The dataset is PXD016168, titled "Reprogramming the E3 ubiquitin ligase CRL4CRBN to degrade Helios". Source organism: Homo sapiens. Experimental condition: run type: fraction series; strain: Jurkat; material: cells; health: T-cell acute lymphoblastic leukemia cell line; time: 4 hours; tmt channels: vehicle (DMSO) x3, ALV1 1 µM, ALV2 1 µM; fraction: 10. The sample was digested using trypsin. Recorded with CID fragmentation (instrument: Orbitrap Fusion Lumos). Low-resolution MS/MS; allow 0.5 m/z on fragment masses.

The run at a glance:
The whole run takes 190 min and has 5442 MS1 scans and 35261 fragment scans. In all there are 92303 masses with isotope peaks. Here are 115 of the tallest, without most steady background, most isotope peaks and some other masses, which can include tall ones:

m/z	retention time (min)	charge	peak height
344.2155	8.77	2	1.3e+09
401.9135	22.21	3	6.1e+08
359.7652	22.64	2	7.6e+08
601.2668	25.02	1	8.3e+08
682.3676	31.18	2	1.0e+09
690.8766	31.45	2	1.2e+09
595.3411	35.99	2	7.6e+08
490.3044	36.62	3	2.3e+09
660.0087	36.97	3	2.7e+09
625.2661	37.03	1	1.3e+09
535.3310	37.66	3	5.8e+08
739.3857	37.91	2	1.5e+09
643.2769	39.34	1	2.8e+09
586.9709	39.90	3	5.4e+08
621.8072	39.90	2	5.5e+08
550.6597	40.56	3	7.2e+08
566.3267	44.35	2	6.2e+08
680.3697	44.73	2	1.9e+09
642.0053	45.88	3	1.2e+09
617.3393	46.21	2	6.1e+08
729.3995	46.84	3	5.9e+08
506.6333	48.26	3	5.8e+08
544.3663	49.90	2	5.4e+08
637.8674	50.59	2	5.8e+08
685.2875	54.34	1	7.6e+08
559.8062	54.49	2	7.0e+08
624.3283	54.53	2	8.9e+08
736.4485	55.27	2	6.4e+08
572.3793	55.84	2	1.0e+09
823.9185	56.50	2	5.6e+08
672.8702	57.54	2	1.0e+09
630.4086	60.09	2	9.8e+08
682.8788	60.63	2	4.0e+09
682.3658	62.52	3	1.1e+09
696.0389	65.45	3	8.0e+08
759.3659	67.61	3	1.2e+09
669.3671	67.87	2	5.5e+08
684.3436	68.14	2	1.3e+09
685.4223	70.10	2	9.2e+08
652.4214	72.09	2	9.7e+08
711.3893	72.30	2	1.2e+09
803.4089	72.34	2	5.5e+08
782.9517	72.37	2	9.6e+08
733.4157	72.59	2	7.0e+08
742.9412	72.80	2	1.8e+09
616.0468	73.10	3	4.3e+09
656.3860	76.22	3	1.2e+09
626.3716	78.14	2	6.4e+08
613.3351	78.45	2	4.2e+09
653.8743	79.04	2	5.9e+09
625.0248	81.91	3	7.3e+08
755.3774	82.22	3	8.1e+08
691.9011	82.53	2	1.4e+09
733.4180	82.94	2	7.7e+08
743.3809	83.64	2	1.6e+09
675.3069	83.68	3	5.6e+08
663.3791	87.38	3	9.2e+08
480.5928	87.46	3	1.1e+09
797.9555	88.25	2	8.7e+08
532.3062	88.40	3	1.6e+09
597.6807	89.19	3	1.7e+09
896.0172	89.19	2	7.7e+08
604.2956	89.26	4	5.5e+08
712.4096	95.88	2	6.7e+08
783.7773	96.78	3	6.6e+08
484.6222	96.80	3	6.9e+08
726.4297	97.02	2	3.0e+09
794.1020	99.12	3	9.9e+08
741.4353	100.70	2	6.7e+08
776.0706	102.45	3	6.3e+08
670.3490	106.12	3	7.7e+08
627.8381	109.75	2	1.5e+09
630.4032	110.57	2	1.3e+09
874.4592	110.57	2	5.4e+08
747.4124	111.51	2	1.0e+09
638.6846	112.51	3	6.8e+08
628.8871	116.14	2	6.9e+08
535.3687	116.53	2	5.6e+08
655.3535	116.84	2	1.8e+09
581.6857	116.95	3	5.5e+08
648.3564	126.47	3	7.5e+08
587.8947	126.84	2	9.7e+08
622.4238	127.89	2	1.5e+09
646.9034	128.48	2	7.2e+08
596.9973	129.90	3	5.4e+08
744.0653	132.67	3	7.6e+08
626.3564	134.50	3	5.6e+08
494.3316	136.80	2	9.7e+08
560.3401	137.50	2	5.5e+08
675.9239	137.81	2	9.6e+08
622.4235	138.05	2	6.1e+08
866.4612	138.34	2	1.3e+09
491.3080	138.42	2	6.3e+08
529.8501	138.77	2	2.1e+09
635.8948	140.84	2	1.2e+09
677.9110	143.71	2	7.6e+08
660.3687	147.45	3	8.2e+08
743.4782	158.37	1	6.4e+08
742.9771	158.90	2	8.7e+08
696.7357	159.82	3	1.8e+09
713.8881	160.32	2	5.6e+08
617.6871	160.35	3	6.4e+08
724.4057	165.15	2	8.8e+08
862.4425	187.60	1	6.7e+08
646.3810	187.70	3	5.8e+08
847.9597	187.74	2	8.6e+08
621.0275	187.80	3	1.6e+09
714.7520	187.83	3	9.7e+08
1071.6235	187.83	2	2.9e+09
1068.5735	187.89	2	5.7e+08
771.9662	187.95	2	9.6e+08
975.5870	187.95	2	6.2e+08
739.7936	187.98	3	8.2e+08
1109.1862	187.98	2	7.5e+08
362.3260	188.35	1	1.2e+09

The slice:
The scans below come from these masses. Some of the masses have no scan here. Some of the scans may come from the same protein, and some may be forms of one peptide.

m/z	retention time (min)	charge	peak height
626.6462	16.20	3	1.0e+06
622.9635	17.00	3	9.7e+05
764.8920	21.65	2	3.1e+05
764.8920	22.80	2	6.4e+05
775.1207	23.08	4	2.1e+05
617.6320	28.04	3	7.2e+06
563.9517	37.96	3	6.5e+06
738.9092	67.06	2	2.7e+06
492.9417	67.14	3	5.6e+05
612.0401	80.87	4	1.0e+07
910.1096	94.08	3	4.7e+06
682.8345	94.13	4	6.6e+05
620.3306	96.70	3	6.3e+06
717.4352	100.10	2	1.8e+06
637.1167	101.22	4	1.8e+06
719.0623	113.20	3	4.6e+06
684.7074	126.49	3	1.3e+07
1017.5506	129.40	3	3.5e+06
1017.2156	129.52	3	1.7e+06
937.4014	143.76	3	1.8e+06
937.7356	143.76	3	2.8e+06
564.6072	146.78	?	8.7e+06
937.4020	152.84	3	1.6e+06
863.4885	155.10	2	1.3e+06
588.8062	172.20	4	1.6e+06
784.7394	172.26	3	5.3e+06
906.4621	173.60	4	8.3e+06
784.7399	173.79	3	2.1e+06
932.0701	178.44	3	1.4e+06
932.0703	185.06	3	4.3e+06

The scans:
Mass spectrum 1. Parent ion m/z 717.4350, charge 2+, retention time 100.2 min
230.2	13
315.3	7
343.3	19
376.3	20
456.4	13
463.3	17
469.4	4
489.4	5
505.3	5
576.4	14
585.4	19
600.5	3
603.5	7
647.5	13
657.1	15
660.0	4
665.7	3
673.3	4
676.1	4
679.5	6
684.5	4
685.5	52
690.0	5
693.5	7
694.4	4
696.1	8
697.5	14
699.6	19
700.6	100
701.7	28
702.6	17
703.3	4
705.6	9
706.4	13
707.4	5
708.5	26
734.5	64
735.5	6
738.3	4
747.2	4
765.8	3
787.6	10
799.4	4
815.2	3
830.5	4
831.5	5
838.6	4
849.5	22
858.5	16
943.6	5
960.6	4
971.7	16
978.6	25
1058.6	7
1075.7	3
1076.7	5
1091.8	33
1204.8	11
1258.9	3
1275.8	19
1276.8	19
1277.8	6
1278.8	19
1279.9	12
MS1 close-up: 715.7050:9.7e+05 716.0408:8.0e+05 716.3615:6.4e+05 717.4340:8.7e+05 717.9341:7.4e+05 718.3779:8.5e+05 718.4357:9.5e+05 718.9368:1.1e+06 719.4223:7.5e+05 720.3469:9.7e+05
Assigned peaks: 315.3 = a(1); 343.3 = b(1); 376.3 = y(1); 456.4 = b(2); 463.3 = y(2); 576.4 = y(3); 585.4 = b(3); 647.5 = y(4); 700.6 = b(4); 701.7 = b(4) iso1; 708.5 = parent-H2O^2+; 734.5 = y(5); 735.5 = y(5) iso1; 787.6 = b(5); 830.5 = a(6); 831.5 = y(6)-H2O; 849.5 = y(6); 858.5 = b(6); 943.6 = a(7); 960.6 = y(7)-H2O; 971.7 = b(7); 978.6 = y(7); 1058.6 = b(8); 1091.8 = y(8)
Plausible peptides:
- [TMT6plex]-LLEDSALSK[TMT6plex] (very strong, 99%)
From: SWI/SNF-related matrix-associated actin-dependent regulator of chromatin subfamily D member 1 (SMARCD1, Q96GM5)

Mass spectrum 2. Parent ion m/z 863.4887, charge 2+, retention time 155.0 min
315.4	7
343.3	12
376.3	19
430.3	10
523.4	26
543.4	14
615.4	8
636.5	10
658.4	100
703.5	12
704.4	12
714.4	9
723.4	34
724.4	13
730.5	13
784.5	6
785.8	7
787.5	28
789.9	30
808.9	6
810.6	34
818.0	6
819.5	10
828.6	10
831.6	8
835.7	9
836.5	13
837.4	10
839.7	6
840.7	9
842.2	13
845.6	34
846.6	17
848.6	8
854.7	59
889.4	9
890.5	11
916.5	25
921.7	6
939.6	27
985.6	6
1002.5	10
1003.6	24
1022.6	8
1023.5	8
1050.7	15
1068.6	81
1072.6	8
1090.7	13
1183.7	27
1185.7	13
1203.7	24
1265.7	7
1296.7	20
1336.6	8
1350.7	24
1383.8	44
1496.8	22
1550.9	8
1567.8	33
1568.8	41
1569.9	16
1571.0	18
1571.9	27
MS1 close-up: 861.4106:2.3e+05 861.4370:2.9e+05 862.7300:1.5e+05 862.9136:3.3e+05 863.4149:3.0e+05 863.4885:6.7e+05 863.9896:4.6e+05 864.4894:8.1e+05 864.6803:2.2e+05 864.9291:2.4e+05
Assigned peaks: 315.4 = a(1); 343.3 = b(1); 376.3 = y(1); 430.3 = b(2); 523.4 = y(2); 543.4 = b(3); 636.5 = y(3); 658.4 = b(4); 723.4 = y(4); 724.4 = y(4) iso1; 787.5 = b(5); 810.6 = y(5); 854.7 = parent-H2O^2+; 916.5 = b(6); 921.7 = y(6)-H2O; 939.6 = y(6); 985.6 = b(7)-H2O; 1003.6 = b(7); 1050.7 = y(7)-H2O; 1068.6 = y(7); 1072.6 = b(8)-H2O; 1090.7 = b(8); 1183.7 = y(8); 1185.7 = b(9)-H2O; 1203.7 = b(9); 1296.7 = y(9); 1350.7 = b(10); 1383.8 = y(10)
Plausible peptides:
- [TMT6plex]-LSLDEESSLFK[TMT6plex] (very strong, 99%)
From: Trafficking kinesin-binding protein 2 (TRAK2, O60296)

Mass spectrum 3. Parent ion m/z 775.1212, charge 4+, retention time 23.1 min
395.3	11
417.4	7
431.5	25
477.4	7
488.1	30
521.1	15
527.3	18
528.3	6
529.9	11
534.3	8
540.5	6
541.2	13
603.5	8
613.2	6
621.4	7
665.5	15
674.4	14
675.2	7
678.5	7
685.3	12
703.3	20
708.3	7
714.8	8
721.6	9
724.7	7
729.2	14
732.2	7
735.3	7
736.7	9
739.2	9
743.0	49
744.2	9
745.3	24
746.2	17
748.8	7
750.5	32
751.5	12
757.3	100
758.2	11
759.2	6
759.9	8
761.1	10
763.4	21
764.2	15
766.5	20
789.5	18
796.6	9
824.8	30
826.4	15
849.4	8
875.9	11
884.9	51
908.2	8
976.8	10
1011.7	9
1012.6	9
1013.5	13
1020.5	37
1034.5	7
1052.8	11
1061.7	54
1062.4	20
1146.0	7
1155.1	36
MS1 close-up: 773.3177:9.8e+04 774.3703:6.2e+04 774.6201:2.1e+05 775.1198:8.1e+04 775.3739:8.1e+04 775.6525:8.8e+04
Assigned peaks: 395.3 = y(6)^2+; 477.4 = y(2); 529.9 = y(9)^2+; 534.3 = y(3); 621.4 = y(4); 665.5 = y(12)^2+; 674.4 = y(5)-H2O; 675.2 = y(5)-H2O iso1; 678.5 = y(18)^3+; 708.3 = a(6); 789.5 = y(6); 824.8 = y(15)^2+; 875.9 = b(15)-H2O^2+; 884.9 = b(15)^2+; 976.8 = b(17)^2+; 1011.7 = b(18)-H2O^2+; 1020.5 = b(18)^2+; 1155.1 = b(21)^2+
Plausible peptides:
- [TMT6plex]-SSSSASQSNHSC[Carbamidomethyl]TSMPSSPATPASGTK[TMT6plex] (strong, 90%)
From: Microtubule-actin cross-linking factor 1, isoforms 1/2/3/4/5 (MACF1, Q9UPN3)

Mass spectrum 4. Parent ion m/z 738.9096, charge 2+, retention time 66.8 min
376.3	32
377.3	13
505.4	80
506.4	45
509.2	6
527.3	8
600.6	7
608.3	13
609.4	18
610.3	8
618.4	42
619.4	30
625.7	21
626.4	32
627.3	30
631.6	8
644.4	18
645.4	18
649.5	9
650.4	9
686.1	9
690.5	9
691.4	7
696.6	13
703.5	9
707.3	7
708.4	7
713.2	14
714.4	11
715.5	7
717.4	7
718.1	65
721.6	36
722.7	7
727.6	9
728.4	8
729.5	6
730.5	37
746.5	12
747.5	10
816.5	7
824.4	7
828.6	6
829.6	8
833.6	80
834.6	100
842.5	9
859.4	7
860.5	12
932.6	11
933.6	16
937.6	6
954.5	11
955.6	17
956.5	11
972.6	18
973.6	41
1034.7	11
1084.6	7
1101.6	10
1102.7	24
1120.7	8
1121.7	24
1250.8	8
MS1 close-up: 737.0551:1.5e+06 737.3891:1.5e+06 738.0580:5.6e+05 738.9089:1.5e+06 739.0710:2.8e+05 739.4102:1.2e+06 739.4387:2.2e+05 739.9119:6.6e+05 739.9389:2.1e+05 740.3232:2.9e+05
Assigned peaks: 376.3 = y(1); 505.4 = y(2); 527.3 = b(5)-H2O; 618.4 = y(3); 626.4 = b(6)-H2O; 644.4 = b(6); 746.5 = y(4); 816.5 = y(5)-NH3; 833.6 = y(5); 842.5 = b(8)-NH3; 859.4 = b(8); 932.6 = y(6); 954.5 = b(9)-H2O; 955.6 = b(9)-NH3; 956.5 = b(9)-NH3 iso1; 972.6 = b(9); 1084.6 = b(10)-NH3; 1101.6 = b(10); 1102.7 = y(8)-H2O; 1120.7 = y(8)
Plausible peptides:
- NLESTVSQIEK[TMT6plex] (very strong, 99%)
From: Rho-associated protein kinase 1 (ROCK1, Q13464)

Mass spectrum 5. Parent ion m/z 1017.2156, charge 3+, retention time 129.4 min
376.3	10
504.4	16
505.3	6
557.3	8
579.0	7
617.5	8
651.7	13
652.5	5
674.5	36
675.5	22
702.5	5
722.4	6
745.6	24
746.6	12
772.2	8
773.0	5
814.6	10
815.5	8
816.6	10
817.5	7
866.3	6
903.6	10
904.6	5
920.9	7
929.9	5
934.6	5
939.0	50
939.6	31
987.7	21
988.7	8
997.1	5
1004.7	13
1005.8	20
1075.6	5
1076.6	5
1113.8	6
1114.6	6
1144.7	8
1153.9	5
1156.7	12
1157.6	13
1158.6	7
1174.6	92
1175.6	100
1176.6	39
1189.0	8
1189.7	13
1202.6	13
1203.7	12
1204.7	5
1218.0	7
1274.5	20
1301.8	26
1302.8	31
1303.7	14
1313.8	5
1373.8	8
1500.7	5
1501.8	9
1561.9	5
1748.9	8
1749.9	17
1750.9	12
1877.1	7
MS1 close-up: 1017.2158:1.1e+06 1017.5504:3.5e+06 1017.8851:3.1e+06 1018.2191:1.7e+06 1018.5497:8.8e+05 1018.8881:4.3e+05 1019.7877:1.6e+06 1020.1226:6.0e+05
Assigned peaks: 376.3 = y(1); 504.4 = y(2); 505.3 = y(2) iso1; 617.5 = y(3); 651.7 = y(11)^2+; 674.5 = y(4); 745.6 = y(5); 746.6 = y(5) iso1; 772.2 = b(13)-H2O^2+; 814.6 = b(5); 816.6 = y(6); 817.5 = y(6) iso1; 903.6 = y(7); 904.6 = y(7) iso1; 939.0 = y(17)^2+; 987.7 = y(8)-NH3; 988.7 = y(8)-NH3 iso1; 1004.7 = y(8); 1075.6 = b(8); 1156.7 = b(9)-H2O; 1157.6 = b(9)-NH3; 1158.6 = b(9)-NH3 iso1; 1174.6 = b(9); 1301.8 = y(11); 1748.9 = b(15)
Plausible peptides:
- [TMT6plex]-QDDLISSSVPSTTSTPTVTSAAGLQK[TMT6plex] (very strong, 99%)
From: Protein phosphatase 1 regulatory subunit 12A (PPP1R12A, O14974)

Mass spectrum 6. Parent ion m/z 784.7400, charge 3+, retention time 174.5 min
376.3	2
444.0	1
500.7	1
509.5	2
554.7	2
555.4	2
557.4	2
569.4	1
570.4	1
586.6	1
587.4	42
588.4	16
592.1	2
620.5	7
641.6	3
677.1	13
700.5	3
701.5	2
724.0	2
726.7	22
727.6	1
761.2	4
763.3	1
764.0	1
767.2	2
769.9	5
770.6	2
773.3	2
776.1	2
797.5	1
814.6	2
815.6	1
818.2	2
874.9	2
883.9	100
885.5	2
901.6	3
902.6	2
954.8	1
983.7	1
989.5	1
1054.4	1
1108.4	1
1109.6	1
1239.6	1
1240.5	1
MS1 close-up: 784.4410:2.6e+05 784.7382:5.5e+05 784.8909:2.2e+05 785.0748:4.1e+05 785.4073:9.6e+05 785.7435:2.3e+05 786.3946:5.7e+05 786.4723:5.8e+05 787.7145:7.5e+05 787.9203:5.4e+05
Assigned peaks: 554.7 = b(7)^2+; 587.4 = y(3); 588.4 = y(3) iso1; 620.5 = b(8)^2+; 677.1 = b(9)^2+; 700.5 = y(4); 701.5 = y(4) iso1; 726.7 = b(10)^2+; 769.9 = b(11)^2+; 901.6 = y(6); 902.6 = y(6) iso1; 1239.6 = b(8); 1240.5 = b(8) iso1
Plausible peptides:
- [TMT6plex]-ETEEMC[Carbamidomethyl]VMLVSNLPNK[TMT6plex] (very strong, 99%)
From: Zinc finger protein 638 (ZNF638, Q14966)

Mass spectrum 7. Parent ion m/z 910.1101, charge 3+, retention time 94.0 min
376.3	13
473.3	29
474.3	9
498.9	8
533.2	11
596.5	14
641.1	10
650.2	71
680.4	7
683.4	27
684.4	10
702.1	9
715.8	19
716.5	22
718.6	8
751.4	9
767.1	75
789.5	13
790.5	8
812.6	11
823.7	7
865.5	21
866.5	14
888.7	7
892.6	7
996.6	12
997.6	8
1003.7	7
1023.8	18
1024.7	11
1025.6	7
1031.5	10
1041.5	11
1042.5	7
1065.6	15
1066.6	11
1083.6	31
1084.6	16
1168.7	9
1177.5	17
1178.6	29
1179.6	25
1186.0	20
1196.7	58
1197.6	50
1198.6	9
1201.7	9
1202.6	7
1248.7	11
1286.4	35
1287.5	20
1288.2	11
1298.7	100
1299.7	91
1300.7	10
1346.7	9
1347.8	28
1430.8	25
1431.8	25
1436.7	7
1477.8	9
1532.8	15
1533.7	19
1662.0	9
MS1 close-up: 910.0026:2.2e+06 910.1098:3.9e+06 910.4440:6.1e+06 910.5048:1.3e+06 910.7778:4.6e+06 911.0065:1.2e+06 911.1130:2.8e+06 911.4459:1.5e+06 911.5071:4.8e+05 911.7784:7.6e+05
Assigned peaks: 376.3 = y(1); 498.9 = b(7)^2+; 596.5 = y(3); 650.2 = y(9)^2+; 680.4 = b(4); 683.4 = y(4); 684.4 = y(4) iso1; 715.8 = b(11)^2+; 718.6 = y(10)^2+; 751.4 = b(5); 767.1 = y(11)^2+; 812.6 = y(5); 823.7 = y(12)^2+; 865.5 = b(6); 866.5 = b(6) iso1; 996.6 = b(7); 997.6 = b(7) iso1; 1023.8 = b(16)^2+; 1041.5 = y(7); 1042.5 = y(7) iso1; 1065.6 = b(8)-H2O; 1083.6 = b(8); 1084.6 = b(8) iso1; 1178.6 = b(9)-H2O; 1186.0 = y(19)^2+; 1196.7 = b(9); 1197.6 = b(9) iso1; 1201.7 = y(8); 1202.6 = y(8) iso1; 1298.7 = y(9); 1299.7 = y(9) iso1; 1430.8 = b(11); 1431.8 = b(11) iso1; 1532.8 = y(11)
Plausible peptides:
- [TMT6plex]-ESFSANMSLPHPC[Carbamidomethyl]QTESGYK[TMT6plex] (very strong, 99%)
From: ATR-interacting protein (ATRIP, Q8WXE1)

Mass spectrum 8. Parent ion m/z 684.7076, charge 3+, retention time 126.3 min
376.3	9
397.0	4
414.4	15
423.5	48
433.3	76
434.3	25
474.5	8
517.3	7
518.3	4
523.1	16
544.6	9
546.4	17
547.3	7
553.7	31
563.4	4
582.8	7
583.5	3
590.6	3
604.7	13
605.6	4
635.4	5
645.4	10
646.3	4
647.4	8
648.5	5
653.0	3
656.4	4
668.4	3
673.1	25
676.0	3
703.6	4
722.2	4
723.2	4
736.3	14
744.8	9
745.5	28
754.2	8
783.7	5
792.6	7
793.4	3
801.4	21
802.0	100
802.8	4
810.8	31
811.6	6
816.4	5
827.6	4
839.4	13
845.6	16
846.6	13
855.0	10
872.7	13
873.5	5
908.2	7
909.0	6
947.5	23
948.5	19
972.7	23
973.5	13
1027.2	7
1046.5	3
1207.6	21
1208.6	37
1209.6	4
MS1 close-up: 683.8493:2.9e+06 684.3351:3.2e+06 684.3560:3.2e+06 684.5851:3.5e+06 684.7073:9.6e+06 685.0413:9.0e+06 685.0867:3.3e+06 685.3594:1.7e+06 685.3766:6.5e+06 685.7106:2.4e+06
Assigned peaks: 376.3 = y(1); 423.5 = y(6)^2+; 433.3 = y(2); 434.3 = y(2) iso1; 474.5 = b(7)^2+; 523.1 = b(8)^2+; 546.4 = y(3); 547.3 = y(3) iso1; 553.7 = y(8)^2+; 563.4 = b(3); 604.7 = b(9)^2+; 647.4 = y(4); 653.0 = b(10)^2+; 745.5 = y(12)^2+; 754.2 = b(12)^2+; 801.4 = b(13)-H2O^2+; 810.8 = b(13)^2+; 827.6 = y(6)-H2O; 845.6 = y(6); 947.5 = b(7); 1207.6 = b(9)
Plausible peptides:
- [TMT6plex]-EGFPTDAPYPTTLGK[TMT6plex] (very strong, 99%)
From: Zinc finger protein 8 (ZNF8, P17098)

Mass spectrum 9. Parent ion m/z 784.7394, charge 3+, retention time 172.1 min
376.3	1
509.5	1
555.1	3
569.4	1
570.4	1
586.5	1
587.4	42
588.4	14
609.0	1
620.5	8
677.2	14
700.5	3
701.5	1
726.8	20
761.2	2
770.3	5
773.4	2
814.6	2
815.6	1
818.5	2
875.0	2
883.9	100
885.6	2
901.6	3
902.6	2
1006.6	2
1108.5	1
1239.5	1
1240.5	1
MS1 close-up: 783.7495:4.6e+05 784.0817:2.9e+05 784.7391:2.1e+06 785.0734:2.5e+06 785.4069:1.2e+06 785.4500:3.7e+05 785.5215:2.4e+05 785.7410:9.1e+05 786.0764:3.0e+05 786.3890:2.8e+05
The same precursor as scan 6, but 2 min earlier. The peaks in common include scan 6's b(7)^2+, b(8)^2+, b(9)^2+, b(10)^2+, b(11)^2+, y(3), y(4) and y(6).
Assigned peaks: 555.1 = b(7)^2+; 587.4 = y(3); 588.4 = y(3) iso1; 620.5 = b(8)^2+; 677.2 = b(9)^2+; 700.5 = y(4); 701.5 = y(4) iso1; 726.8 = b(10)^2+; 770.3 = b(11)^2+; 814.6 = y(5); 815.6 = y(5) iso1; 883.9 = b(13)^2+; 901.6 = y(6); 902.6 = y(6) iso1
Plausible peptides:
- [TMT6plex]-ETEEMC[Carbamidomethyl]VMLVSNLPNK[TMT6plex] (strong, 90%)
From: Zinc finger protein 638 (ZNF638, Q14966)

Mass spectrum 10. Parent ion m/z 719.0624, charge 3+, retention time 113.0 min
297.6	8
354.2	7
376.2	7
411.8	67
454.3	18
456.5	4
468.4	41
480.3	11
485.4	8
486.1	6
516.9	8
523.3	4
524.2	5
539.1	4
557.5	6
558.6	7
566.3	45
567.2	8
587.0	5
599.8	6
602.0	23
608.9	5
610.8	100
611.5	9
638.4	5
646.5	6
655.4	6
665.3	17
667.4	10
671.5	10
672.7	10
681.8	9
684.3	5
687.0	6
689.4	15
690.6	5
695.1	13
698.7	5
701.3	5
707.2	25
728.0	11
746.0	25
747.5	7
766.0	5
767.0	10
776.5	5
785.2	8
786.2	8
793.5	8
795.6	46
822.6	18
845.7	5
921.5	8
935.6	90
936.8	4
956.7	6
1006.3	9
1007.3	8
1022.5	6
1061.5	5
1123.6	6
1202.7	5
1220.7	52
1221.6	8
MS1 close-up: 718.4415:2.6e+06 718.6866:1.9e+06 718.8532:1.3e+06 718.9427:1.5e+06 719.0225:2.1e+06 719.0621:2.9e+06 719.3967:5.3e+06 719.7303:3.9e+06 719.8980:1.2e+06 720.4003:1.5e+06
Assigned peaks: 354.2 = b(4)^2+; 411.8 = b(5)^2+; 468.4 = b(6)^2+; 480.3 = b(2); 516.9 = b(7)^2+; 566.3 = y(5); 567.2 = y(5) iso1; 602.0 = y(11)-H2O^2+; 610.8 = y(11)^2+; 665.3 = y(6); 667.4 = y(12)^2+; 681.8 = b(10)^2+; 689.4 = b(4)-H2O or b(16)^3+; 707.2 = b(4); 746.0 = b(11)^2+; 776.5 = y(7)-NH3; 793.5 = y(7); 795.6 = b(12)^2+; 822.6 = b(5); 921.5 = y(8); 935.6 = b(6); 936.8 = b(6) iso1; 1022.5 = y(9); 1123.6 = y(10); 1220.7 = y(11); 1221.6 = y(11) iso1
Plausible peptides:
- [TMT6plex]-IHNIDIPTTQQVPHIEA (very strong, 99%)
From: Structural maintenance of chromosomes flexible hinge domain-containing protein 1 (SMCHD1, A6NHR9)

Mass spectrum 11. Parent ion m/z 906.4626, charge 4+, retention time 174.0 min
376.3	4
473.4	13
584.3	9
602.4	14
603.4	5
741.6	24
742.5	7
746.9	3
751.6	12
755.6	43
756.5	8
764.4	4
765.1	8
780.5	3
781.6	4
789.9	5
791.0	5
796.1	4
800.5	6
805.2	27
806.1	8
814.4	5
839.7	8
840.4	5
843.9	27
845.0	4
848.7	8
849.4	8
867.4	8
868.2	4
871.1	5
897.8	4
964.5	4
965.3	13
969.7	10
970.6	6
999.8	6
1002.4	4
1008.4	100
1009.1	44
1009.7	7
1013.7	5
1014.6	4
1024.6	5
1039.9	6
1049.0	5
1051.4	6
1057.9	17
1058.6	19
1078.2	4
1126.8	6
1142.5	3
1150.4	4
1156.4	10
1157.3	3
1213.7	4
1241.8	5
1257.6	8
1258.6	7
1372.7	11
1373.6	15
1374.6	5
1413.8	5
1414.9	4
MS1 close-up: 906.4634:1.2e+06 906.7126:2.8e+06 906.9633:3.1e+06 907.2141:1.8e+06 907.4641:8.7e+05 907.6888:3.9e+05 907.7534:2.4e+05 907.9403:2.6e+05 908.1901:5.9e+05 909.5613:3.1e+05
Assigned peaks: 376.3 = y(1); 473.4 = y(2); 584.3 = y(3)-H2O; 602.4 = y(3); 603.4 = y(3) iso1; 755.6 = b(10)^2+; 780.5 = b(4); 805.2 = b(11)^2+; 814.4 = y(5); 843.9 = y(13)^2+; 849.4 = b(5)-H2O; 867.4 = b(5) or b(20)^3+; 969.7 = b(14)^2+ or b(23)^3+; 1008.4 = y(16)^2+; 1024.6 = y(7); 1057.9 = y(17)^2+; 1142.5 = b(7); 1257.6 = b(8); 1258.6 = b(8) iso1; 1372.7 = b(9)
Plausible peptides:
- [TMT6plex]-YC[Carbamidomethyl]QVSFQDDHVSLESAFTVRPLPDEPK[TMT6plex] (very strong, 99%)
From: Structural maintenance of chromosomes flexible hinge domain-containing protein 1 (SMCHD1, A6NHR9)

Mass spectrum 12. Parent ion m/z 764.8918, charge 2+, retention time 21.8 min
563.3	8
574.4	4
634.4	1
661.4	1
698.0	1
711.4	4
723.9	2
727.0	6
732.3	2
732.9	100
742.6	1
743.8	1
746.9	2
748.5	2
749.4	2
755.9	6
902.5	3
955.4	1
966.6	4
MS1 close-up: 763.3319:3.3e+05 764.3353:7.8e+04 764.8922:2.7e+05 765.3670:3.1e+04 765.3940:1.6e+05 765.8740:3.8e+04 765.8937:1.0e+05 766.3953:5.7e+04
Assigned peaks: 563.3 = b(3); 574.4 = y(3); 634.4 = b(4); 755.9 = parent-H2O^2+; 955.4 = b(7); 966.6 = y(7)
Plausible peptides:
- [TMT6plex]-SMDAM[Oxidation]SSPTK[TMT6plex] (strong, 90%)
From: Microtubule-actin cross-linking factor 1, isoforms 1/2/3/4/5 (MACF1, Q9UPN3)

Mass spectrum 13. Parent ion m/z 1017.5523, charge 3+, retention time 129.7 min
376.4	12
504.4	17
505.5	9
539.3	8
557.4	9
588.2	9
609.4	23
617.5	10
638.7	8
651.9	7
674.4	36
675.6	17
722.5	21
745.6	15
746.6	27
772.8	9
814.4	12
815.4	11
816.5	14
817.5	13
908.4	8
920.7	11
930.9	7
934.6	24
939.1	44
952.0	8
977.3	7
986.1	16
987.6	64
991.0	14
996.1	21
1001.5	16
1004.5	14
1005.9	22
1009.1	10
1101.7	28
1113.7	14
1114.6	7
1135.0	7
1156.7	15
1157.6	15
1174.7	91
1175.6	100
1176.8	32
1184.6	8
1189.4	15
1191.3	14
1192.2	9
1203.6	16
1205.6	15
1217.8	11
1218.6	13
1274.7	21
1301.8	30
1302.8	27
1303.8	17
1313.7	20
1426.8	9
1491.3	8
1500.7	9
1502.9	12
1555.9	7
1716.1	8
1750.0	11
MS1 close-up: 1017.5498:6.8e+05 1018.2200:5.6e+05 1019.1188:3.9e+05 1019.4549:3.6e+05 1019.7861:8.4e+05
Assigned peaks: 376.4 = y(1); 504.4 = y(2); 588.2 = b(3); 617.5 = y(3); 651.9 = y(11)^2+; 674.4 = y(4); 675.6 = y(4) iso1; 745.6 = y(5) or y(13)^2+; 814.4 = b(5); 816.5 = y(6); 987.6 = y(8)-NH3 or y(18)^2+; 1004.5 = y(8); 1156.7 = b(9)-H2O; 1174.7 = b(9); 1175.6 = y(22)^2+; 1301.8 = y(11); 1302.8 = y(11) iso1
Plausible peptides:
- [TMT6plex]-QDDLISSSVPSTTSTPTVTSAAGLQK[TMT6plex] as its M+1 isotope (strong, 90%)
From: Protein phosphatase 1 regulatory subunit 12A (PPP1R12A, O14974)

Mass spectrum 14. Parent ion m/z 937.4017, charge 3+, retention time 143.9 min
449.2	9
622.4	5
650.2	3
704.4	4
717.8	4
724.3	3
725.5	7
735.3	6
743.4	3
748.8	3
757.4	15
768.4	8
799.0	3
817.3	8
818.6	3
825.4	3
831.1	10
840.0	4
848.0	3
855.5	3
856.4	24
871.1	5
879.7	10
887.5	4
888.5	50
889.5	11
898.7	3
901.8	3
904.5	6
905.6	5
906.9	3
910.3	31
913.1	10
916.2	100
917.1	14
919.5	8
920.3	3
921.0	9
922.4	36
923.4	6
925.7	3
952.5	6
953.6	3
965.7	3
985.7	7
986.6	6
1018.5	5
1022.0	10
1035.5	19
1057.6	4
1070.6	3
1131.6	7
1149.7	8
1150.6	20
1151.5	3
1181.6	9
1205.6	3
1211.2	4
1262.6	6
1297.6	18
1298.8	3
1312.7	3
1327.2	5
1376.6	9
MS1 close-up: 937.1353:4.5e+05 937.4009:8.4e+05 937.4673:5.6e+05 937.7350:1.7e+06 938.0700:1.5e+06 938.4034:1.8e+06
Assigned peaks: 449.2 = y(3); 717.8 = y(11)^2+; 724.3 = y(5); 757.4 = b(10)^2+; 768.4 = b(4); 825.4 = y(6); 831.1 = b(11)^2+; 855.5 = b(5); 888.5 = b(12)^2+; 922.4 = y(7); 923.4 = y(7) iso1; 1018.5 = b(6); 1022.0 = y(16)^2+; 1035.5 = y(8); 1131.6 = b(7); 1150.6 = y(9); 1151.5 = y(9) iso1; 1181.6 = b(17)^2+; 1262.6 = b(8); 1297.6 = y(10); 1376.6 = b(9)
Plausible peptides:
- [TMT6plex]-EFM[Oxidation]DSYLMNHFDLPTC[Carbamidomethyl]DNC[Carbamidomethyl]R (very strong, 99%)
From: DNA repair protein complementing XP-A cells (XPA, P23025)

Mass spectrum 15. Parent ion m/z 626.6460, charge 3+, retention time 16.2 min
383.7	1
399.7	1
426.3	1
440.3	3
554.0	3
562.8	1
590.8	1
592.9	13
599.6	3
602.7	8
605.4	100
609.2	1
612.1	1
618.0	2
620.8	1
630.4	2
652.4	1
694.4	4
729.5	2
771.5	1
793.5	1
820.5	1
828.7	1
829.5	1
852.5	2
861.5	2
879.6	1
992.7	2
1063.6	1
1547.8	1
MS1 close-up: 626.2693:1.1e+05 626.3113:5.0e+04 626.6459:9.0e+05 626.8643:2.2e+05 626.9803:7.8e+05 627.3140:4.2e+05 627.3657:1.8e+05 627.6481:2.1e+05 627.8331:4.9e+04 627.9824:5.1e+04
Assigned peaks: 592.9 = y(10)^2+; 694.4 = b(4); 852.5 = b(13)^2+; 1063.6 = b(8)
Plausible peptides:
- [TMT6plex]-TM[Oxidation]TDVVGNPEEERR (strong, 90%)
From: SWI/SNF-related matrix-associated actin-dependent regulator of chromatin subfamily D member 1 (SMARCD1, Q96GM5)

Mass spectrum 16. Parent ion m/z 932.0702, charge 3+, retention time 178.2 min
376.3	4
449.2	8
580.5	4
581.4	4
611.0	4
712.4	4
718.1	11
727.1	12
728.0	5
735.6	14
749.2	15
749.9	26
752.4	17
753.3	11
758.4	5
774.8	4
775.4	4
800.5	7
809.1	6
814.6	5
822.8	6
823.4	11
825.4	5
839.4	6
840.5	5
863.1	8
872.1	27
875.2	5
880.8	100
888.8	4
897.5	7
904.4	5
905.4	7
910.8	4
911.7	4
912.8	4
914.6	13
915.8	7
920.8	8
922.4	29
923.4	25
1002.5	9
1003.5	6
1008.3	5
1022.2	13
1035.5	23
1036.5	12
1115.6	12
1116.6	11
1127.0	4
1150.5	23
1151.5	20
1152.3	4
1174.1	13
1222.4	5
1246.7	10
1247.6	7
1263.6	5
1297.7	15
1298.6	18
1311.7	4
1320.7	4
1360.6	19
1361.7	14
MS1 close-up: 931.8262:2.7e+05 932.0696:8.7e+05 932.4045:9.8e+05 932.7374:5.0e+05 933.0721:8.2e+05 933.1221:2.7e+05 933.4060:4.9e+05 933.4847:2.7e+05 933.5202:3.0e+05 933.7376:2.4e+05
Against scan 14, the neutral mass is about 15.99 Da lighter. Recurring here: that scan's y(3), y(6), y(7), y(8), y(9), y(10), y(11)^2+ and y(16)^2+. Shifted by that mass: scan 14's b(4) to 752.4, b(5) to 839.4, b(6) to 1002.5, b(7) to 1115.6, b(8) to 1246.7.
Assigned peaks: 449.2 = y(3); 718.1 = y(11)^2+; 749.2 = b(10)^2+; 752.4 = b(4); 753.3 = b(4) iso1; 774.8 = y(12)^2+; 825.4 = y(6); 839.4 = b(5); 880.8 = b(12)^2+; 904.4 = y(7)-H2O; 905.4 = y(7)-NH3; 922.4 = y(7); 1002.5 = b(6); 1003.5 = b(6) iso1; 1022.2 = y(16)^2+; 1035.5 = y(8); 1036.5 = y(8) iso1; 1115.6 = b(7); 1150.5 = y(9); 1151.5 = y(9) iso1; 1246.7 = b(8); 1247.6 = b(8) iso1; 1297.7 = y(10); 1360.6 = b(9); 1361.7 = b(9) iso1
Plausible peptides:
- [TMT6plex]-EFMDSYLMNHFDLPTC[Carbamidomethyl]DNC[Carbamidomethyl]R (very strong, 99%)
From: DNA repair protein complementing XP-A cells (XPA, P23025)

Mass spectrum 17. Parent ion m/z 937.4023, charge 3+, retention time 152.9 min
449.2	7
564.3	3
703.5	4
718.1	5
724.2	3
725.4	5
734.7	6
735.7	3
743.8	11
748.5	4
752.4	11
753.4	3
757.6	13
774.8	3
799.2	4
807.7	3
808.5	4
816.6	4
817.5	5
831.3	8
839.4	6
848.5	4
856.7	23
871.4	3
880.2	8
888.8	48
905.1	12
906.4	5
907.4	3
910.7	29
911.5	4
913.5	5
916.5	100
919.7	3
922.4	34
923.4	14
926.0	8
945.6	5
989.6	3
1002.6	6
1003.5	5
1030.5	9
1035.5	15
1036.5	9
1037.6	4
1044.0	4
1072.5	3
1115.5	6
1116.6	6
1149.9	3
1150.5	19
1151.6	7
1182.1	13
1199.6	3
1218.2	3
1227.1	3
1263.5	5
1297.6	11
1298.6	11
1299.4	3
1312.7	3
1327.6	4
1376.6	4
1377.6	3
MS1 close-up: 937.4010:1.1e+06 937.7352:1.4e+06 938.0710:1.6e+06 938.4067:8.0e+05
Same precursor as scan 14, but 9 min later. A modification may sit on another residue here, which would move the fragments between the two sites. Recurring here: that scan's b(11)^2+, b(12)^2+, y(3), y(5), y(7), y(8), y(9) and y(10).
Assigned peaks: 449.2 = y(3); 564.3 = y(4); 724.2 = y(5); 752.4 = b(4); 753.4 = b(4) iso1; 757.6 = b(10)^2+; 774.8 = y(12)^2+; 831.3 = b(11)^2+; 848.5 = y(13)^2+; 888.8 = b(12)^2+; 905.1 = y(14)^2+; 922.4 = y(7); 923.4 = y(7) iso1; 1002.6 = b(6); 1035.5 = y(8); 1036.5 = y(8) iso1; 1044.0 = b(15)^2+; 1115.5 = b(7); 1150.5 = y(9); 1151.6 = y(9) iso1; 1297.6 = y(10); 1376.6 = b(9); 1377.6 = b(9) iso1
Plausible peptides:
- [TMT6plex]-EFMDSYLM[Oxidation]NHFDLPTC[Carbamidomethyl]DNC[Carbamidomethyl]R (very strong, 99%)
From: DNA repair protein complementing XP-A cells (XPA, P23025)

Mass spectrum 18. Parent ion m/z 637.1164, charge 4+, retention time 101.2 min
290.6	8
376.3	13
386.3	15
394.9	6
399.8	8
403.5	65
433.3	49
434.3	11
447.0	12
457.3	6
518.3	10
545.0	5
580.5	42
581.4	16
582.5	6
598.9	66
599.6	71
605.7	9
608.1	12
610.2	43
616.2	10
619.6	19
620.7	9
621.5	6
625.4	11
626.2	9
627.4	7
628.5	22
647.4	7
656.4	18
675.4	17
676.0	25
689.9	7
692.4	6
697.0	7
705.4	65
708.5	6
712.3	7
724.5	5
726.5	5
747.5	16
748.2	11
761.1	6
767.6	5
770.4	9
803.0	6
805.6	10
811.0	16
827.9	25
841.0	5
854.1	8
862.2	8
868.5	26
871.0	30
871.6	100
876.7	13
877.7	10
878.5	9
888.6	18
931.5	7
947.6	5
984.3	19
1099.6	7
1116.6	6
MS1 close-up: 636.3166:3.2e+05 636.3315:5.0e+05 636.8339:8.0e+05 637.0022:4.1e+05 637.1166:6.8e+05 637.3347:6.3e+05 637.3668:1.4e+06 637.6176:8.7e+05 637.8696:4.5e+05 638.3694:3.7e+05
Assigned peaks: 376.3 = y(1); 403.5 = y(5)^2+; 433.3 = y(2); 434.3 = y(2) iso1; 447.0 = y(6)^2+; 580.5 = y(3); 581.4 = y(3) iso1; 598.9 = b(7)^2+; 647.4 = b(8)^2+; 675.4 = y(10)^2+; 712.3 = b(9)^2+; 726.5 = b(5); 747.5 = b(10)^2+; 805.6 = y(5); 827.9 = b(11)^2+; 854.1 = y(11)^2+; 871.0 = b(12)^2+
Plausible peptides:
- [TMT6plex]-NPSVVIK[TMT6plex]PEAC[Carbamidomethyl]SPQFGK[TMT6plex] (very strong, 99%)
From: ATR-interacting protein (ATRIP, Q8WXE1)

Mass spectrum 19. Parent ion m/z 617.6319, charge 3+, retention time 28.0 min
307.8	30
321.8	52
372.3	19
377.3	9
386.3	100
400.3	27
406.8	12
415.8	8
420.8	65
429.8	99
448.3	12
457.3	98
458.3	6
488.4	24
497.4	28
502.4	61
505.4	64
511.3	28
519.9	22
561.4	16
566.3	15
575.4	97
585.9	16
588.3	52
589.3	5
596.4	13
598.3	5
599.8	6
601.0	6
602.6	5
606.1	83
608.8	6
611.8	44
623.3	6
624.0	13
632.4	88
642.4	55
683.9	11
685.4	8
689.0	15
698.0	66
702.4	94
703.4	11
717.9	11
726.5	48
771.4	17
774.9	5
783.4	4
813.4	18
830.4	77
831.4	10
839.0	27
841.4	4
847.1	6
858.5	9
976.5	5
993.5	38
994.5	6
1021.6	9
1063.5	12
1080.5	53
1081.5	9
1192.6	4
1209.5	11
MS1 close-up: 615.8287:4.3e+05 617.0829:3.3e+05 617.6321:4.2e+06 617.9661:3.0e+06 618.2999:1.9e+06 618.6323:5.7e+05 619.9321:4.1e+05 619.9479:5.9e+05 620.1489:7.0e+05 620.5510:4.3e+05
Assigned peaks: 321.8 = b(4)^2+; 377.3 = b(1); 386.3 = b(5)^2+; 400.3 = y(3); 415.8 = y(7)^2+; 429.8 = b(6)^2+; 448.3 = b(2); 457.3 = y(4); 458.3 = y(4) iso1; 497.4 = y(8)^2+; 502.4 = b(7)-H2O^2+; 505.4 = b(3); 511.3 = b(7)^2+; 566.3 = b(8)-H2O^2+; 575.4 = b(8)^2+; 588.3 = y(5); 589.3 = y(5) iso1; 596.4 = y(10)-H2O^2+; 611.8 = parent-H2O^3+; 623.3 = b(9)-H2O^2+; 632.4 = b(9)^2+; 642.4 = b(4); 685.4 = y(6)-NH3; 689.0 = b(10)-H2O^2+; 698.0 = b(10)^2+; 702.4 = y(6); 703.4 = y(6) iso1; 726.5 = b(11)^2+; 771.4 = b(5); 774.9 = b(12)^2+; 813.4 = y(7)-NH3; 830.4 = y(7); 831.4 = y(7) iso1; 839.0 = b(13)^2+; 858.5 = b(6); 976.5 = y(8)-NH3; 993.5 = y(8); 994.5 = y(8) iso1; 1021.6 = b(7); 1063.5 = y(9)-NH3; 1080.5 = y(9); 1081.5 = y(9) iso1; 1192.6 = y(10)-NH3; 1209.5 = y(10)
Plausible peptides:
- [TMT6plex]-FAGHESYQNMGPQR (very strong, 99%)
From: Zinc finger protein 638 (ZNF638, Q14966)

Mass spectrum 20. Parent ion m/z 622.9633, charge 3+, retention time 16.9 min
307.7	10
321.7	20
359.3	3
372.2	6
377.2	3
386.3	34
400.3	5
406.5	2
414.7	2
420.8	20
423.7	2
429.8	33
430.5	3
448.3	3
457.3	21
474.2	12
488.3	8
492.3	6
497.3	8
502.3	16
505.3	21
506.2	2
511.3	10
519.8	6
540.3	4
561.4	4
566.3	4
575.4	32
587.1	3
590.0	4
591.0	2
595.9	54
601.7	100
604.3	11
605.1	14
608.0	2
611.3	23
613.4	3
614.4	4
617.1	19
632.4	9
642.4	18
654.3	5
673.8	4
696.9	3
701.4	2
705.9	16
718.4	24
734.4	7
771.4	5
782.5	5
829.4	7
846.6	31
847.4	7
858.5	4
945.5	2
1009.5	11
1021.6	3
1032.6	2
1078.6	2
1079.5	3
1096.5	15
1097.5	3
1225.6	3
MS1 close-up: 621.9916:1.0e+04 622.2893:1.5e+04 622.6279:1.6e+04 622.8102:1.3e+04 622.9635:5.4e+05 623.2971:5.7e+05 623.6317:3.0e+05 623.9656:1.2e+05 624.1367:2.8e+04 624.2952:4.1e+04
Against scan 19, this peptide measures about 15.99 Da heavier. Recurring here: scan 19's b(6), b(6)^2+, b(7), b(7)^2+, b(8)^2+, b(9)^2+, y(3) and y(4). Moved by the same mass, divided by the ion's charge: that scan's b(10)^2+ to 705.9, b(11)^2+ to 734.4, y(5) to 604.3, y(6) to 718.4, y(7) to 846.6.
Assigned peaks: 321.7 = b(4)^2+; 377.2 = b(1); 386.3 = b(5)^2+; 400.3 = y(3); 423.7 = y(7)^2+; 429.8 = b(6)^2+; 448.3 = b(2); 457.3 = y(4); 474.2 = y(12)^3+; 488.3 = b(3)-NH3; 502.3 = b(7)-H2O^2+; 505.3 = y(8)^2+ or b(3); 511.3 = b(7)^2+; 575.4 = b(8)^2+; 604.3 = y(5); 613.4 = y(10)^2+; 614.4 = a(4); 617.1 = parent-H2O^3+; 632.4 = b(9)^2+; 642.4 = b(4); 696.9 = b(10)-H2O^2+; 705.9 = b(10)^2+; 718.4 = y(6); 734.4 = b(11)^2+; 771.4 = b(5); 829.4 = y(7)-NH3; 846.6 = y(7); 858.5 = b(6); 1009.5 = y(8); 1021.6 = b(7); 1079.5 = y(9)-NH3; 1096.5 = y(9); 1097.5 = y(9) iso1; 1225.6 = y(10)
Plausible peptides:
- [TMT6plex]-FAGHESYQNM[Oxidation]GPQR (very strong, 99%)
From: Zinc finger protein 638 (ZNF638, Q14966)

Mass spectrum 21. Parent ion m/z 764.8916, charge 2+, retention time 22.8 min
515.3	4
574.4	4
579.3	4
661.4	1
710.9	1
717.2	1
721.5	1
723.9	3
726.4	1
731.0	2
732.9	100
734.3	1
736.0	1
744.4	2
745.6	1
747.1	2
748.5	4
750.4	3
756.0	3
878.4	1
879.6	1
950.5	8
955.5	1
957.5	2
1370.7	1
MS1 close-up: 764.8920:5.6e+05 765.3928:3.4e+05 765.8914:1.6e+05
Assigned peaks: 574.4 = y(3); 579.3 = b(3); 661.4 = y(4); 748.5 = y(5); 756.0 = parent-H2O^2+; 950.5 = y(7)
Plausible peptides:
- [TMT6plex]-SM[Oxidation]DAMSSPTK[TMT6plex] (strong, 90%)
From: Microtubule-actin cross-linking factor 1, isoforms 1/2/3/4/5 (MACF1, Q9UPN3)

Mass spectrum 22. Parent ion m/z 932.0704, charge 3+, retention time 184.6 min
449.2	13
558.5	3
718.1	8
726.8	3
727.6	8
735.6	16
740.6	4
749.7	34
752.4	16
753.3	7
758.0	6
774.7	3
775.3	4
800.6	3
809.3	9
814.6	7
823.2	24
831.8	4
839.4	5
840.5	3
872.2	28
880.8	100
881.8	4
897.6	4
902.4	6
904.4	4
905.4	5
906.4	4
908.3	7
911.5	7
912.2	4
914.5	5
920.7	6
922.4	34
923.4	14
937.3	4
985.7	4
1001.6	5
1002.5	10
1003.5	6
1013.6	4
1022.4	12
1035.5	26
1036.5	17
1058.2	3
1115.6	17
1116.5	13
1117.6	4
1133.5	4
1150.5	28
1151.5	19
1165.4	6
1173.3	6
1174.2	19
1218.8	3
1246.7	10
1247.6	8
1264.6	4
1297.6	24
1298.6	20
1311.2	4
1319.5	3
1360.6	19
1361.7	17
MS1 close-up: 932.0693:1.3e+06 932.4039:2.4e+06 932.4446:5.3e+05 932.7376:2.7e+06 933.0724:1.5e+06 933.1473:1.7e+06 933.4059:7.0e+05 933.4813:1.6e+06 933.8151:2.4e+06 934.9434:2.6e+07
The same precursor as scan 16, but 6 min later. Shared peaks include scan 16's b(12)^2+, y(3), y(7), y(8), y(9), y(10), y(11)^2+ and y(16)^2+.
Assigned peaks: 449.2 = y(3); 718.1 = y(11)^2+; 749.7 = b(10)^2+; 752.4 = b(4); 753.3 = b(4) iso1; 823.2 = b(11)^2+; 839.4 = b(5); 880.8 = b(12)^2+; 904.4 = y(7)-H2O; 905.4 = y(7)-NH3; 922.4 = y(7); 923.4 = y(7) iso1; 985.7 = b(14)^2+; 1002.5 = b(6); 1003.5 = b(6) iso1; 1022.4 = y(16)^2+; 1035.5 = y(8); 1036.5 = y(8) iso1; 1115.6 = b(7); 1116.5 = b(7) iso1; 1133.5 = y(9)-NH3; 1150.5 = y(9); 1151.5 = y(9) iso1; 1246.7 = b(8); 1247.6 = b(8) iso1; 1297.6 = y(10); 1298.6 = y(10) iso1; 1360.6 = b(9); 1361.7 = b(9) iso1
Plausible peptides:
- [TMT6plex]-EFMDSYLMNHFDLPTC[Carbamidomethyl]DNC[Carbamidomethyl]R (very strong, 99%)
From: DNA repair protein complementing XP-A cells (XPA, P23025)

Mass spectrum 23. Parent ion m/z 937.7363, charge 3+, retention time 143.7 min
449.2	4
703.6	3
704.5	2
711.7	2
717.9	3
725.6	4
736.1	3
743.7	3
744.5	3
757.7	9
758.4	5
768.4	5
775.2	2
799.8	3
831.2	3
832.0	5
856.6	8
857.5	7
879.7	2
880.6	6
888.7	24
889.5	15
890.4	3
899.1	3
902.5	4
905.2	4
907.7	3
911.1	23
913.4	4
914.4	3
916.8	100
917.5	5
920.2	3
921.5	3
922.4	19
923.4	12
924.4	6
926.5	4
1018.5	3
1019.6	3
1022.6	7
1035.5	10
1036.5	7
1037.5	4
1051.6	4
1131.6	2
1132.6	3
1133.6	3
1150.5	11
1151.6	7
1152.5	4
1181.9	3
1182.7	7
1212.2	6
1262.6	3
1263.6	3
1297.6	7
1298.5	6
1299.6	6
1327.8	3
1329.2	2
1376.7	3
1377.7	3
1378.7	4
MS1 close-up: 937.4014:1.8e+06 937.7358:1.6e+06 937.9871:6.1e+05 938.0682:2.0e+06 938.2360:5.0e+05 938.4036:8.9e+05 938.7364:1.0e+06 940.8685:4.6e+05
Assigned peaks: 449.2 = y(3); 717.9 = y(11)^2+; 757.7 = b(10)^2+; 768.4 = b(4); 888.7 = b(12)^2+; 922.4 = y(7); 923.4 = y(7) iso1; 1035.5 = y(8); 1036.5 = y(8) iso1; 1131.6 = b(7); 1150.5 = y(9); 1151.6 = y(9) iso1; 1262.6 = b(8); 1263.6 = b(8) iso1; 1297.6 = y(10); 1298.5 = y(10) iso1; 1376.7 = b(9); 1377.7 = b(9) iso1
Plausible peptides:
- [TMT6plex]-EFM[Oxidation]DSYLMNHFDLPTC[Carbamidomethyl]DNC[Carbamidomethyl]R as its M+1 isotope (strong, 90%)
- [TMT6plex]-EFM[Oxidation]DSYLMN[Deamidated]HFDLPTC[Carbamidomethyl]DNC[Carbamidomethyl]R (very weak, 5%)
A deamidated peptide is hard to tell from a heavier isotope of the unmodified one.
From: DNA repair protein complementing XP-A cells (XPA, P23025)

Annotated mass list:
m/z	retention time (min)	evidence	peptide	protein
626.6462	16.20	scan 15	[TMT6plex]-TM[Oxidation]TDVVGNPEEERR	SMARCD1
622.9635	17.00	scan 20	[TMT6plex]-FAGHESYQNM[Oxidation]GPQR	ZNF638
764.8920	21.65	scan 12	[TMT6plex]-SMDAM[Oxidation]SSPTK[TMT6plex]	MACF1
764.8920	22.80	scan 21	[TMT6plex]-SM[Oxidation]DAMSSPTK[TMT6plex]	MACF1
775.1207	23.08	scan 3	[TMT6plex]-SSSSASQSNHSC[Carbamidomethyl]TSMPSSPATPASGTK[TMT6plex]	MACF1
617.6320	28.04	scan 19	[TMT6plex]-FAGHESYQNMGPQR	ZNF638
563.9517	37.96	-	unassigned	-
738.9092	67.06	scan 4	NLESTVSQIEK[TMT6plex]	ROCK1
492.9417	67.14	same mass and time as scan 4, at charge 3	NLESTVSQIEK[TMT6plex]	ROCK1
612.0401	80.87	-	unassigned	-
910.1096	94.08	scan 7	[TMT6plex]-ESFSANMSLPHPC[Carbamidomethyl]QTESGYK[TMT6plex]	ATRIP
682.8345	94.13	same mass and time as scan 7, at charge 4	[TMT6plex]-ESFSANMSLPHPC[Carbamidomethyl]QTESGYK[TMT6plex]	ATRIP
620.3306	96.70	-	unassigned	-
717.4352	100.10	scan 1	[TMT6plex]-LLEDSALSK[TMT6plex]	SMARCD1
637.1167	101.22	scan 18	[TMT6plex]-NPSVVIK[TMT6plex]PEAC[Carbamidomethyl]SPQFGK[TMT6plex]	ATRIP
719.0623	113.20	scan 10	[TMT6plex]-IHNIDIPTTQQVPHIEA	SMCHD1
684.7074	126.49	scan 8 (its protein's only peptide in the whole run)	[TMT6plex]-EGFPTDAPYPTTLGK[TMT6plex]	ZNF8 (rests on one peptide)
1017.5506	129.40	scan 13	[TMT6plex]-QDDLISSSVPSTTSTPTVTSAAGLQK[TMT6plex] as its M+1 isotope	PPP1R12A
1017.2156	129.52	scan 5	[TMT6plex]-QDDLISSSVPSTTSTPTVTSAAGLQK[TMT6plex]	PPP1R12A
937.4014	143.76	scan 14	[TMT6plex]-EFM[Oxidation]DSYLMNHFDLPTC[Carbamidomethyl]DNC[Carbamidomethyl]R	XPA
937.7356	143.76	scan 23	[TMT6plex]-EFM[Oxidation]DSYLMNHFDLPTC[Carbamidomethyl]DNC[Carbamidomethyl]R as its M+1 isotope	XPA
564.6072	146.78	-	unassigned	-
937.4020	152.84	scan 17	[TMT6plex]-EFMDSYLM[Oxidation]NHFDLPTC[Carbamidomethyl]DNC[Carbamidomethyl]R	XPA
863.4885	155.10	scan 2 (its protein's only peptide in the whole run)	[TMT6plex]-LSLDEESSLFK[TMT6plex]	TRAK2 (rests on one peptide)
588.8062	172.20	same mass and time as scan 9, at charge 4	[TMT6plex]-ETEEMC[Carbamidomethyl]VMLVSNLPNK[TMT6plex]	ZNF638
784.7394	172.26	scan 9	[TMT6plex]-ETEEMC[Carbamidomethyl]VMLVSNLPNK[TMT6plex]	ZNF638
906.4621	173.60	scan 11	[TMT6plex]-YC[Carbamidomethyl]QVSFQDDHVSLESAFTVRPLPDEPK[TMT6plex]	SMCHD1
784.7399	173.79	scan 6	[TMT6plex]-ETEEMC[Carbamidomethyl]VMLVSNLPNK[TMT6plex]	ZNF638
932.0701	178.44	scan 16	[TMT6plex]-EFMDSYLMNHFDLPTC[Carbamidomethyl]DNC[Carbamidomethyl]R	XPA
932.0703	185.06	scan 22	[TMT6plex]-EFMDSYLMNHFDLPTC[Carbamidomethyl]DNC[Carbamidomethyl]R	XPA

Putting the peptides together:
- Scans 1 and 15: 2 peptides of SWI/SNF-related matrix-associated actin-dependent regulator of chromatin subfamily D member 1 (SMARCD1, Q96GM5). These scans cover residues 215-223 and 465-478 of its 515 residues.
- Scans 3, 12 and 21: 2 peptides of Microtubule-actin cross-linking factor 1, isoforms 1/2/3/4/5 (MACF1, Q9UPN3). These scans cover residues 4490-4499 and 7234-7260 of its 7388 residues.
- Scans 6, 9, 19 and 20: 2 peptides of Zinc finger protein 638 (ZNF638, Q14966). These scans cover residues 55-68 and 900-915 of its 1978 residues.
- Scans 7 and 18: 2 peptides of ATR-interacting protein (ATRIP, Q8WXE1). These scans cover residues 228-244 and 251-270 of its 791 residues.
- Scans 10 and 11: 2 peptides of Structural maintenance of chromosomes flexible hinge domain-containing protein 1 (SMCHD1, A6NHR9). These scans cover residues 1123-1149 and 1674-1690 of its 2005 residues.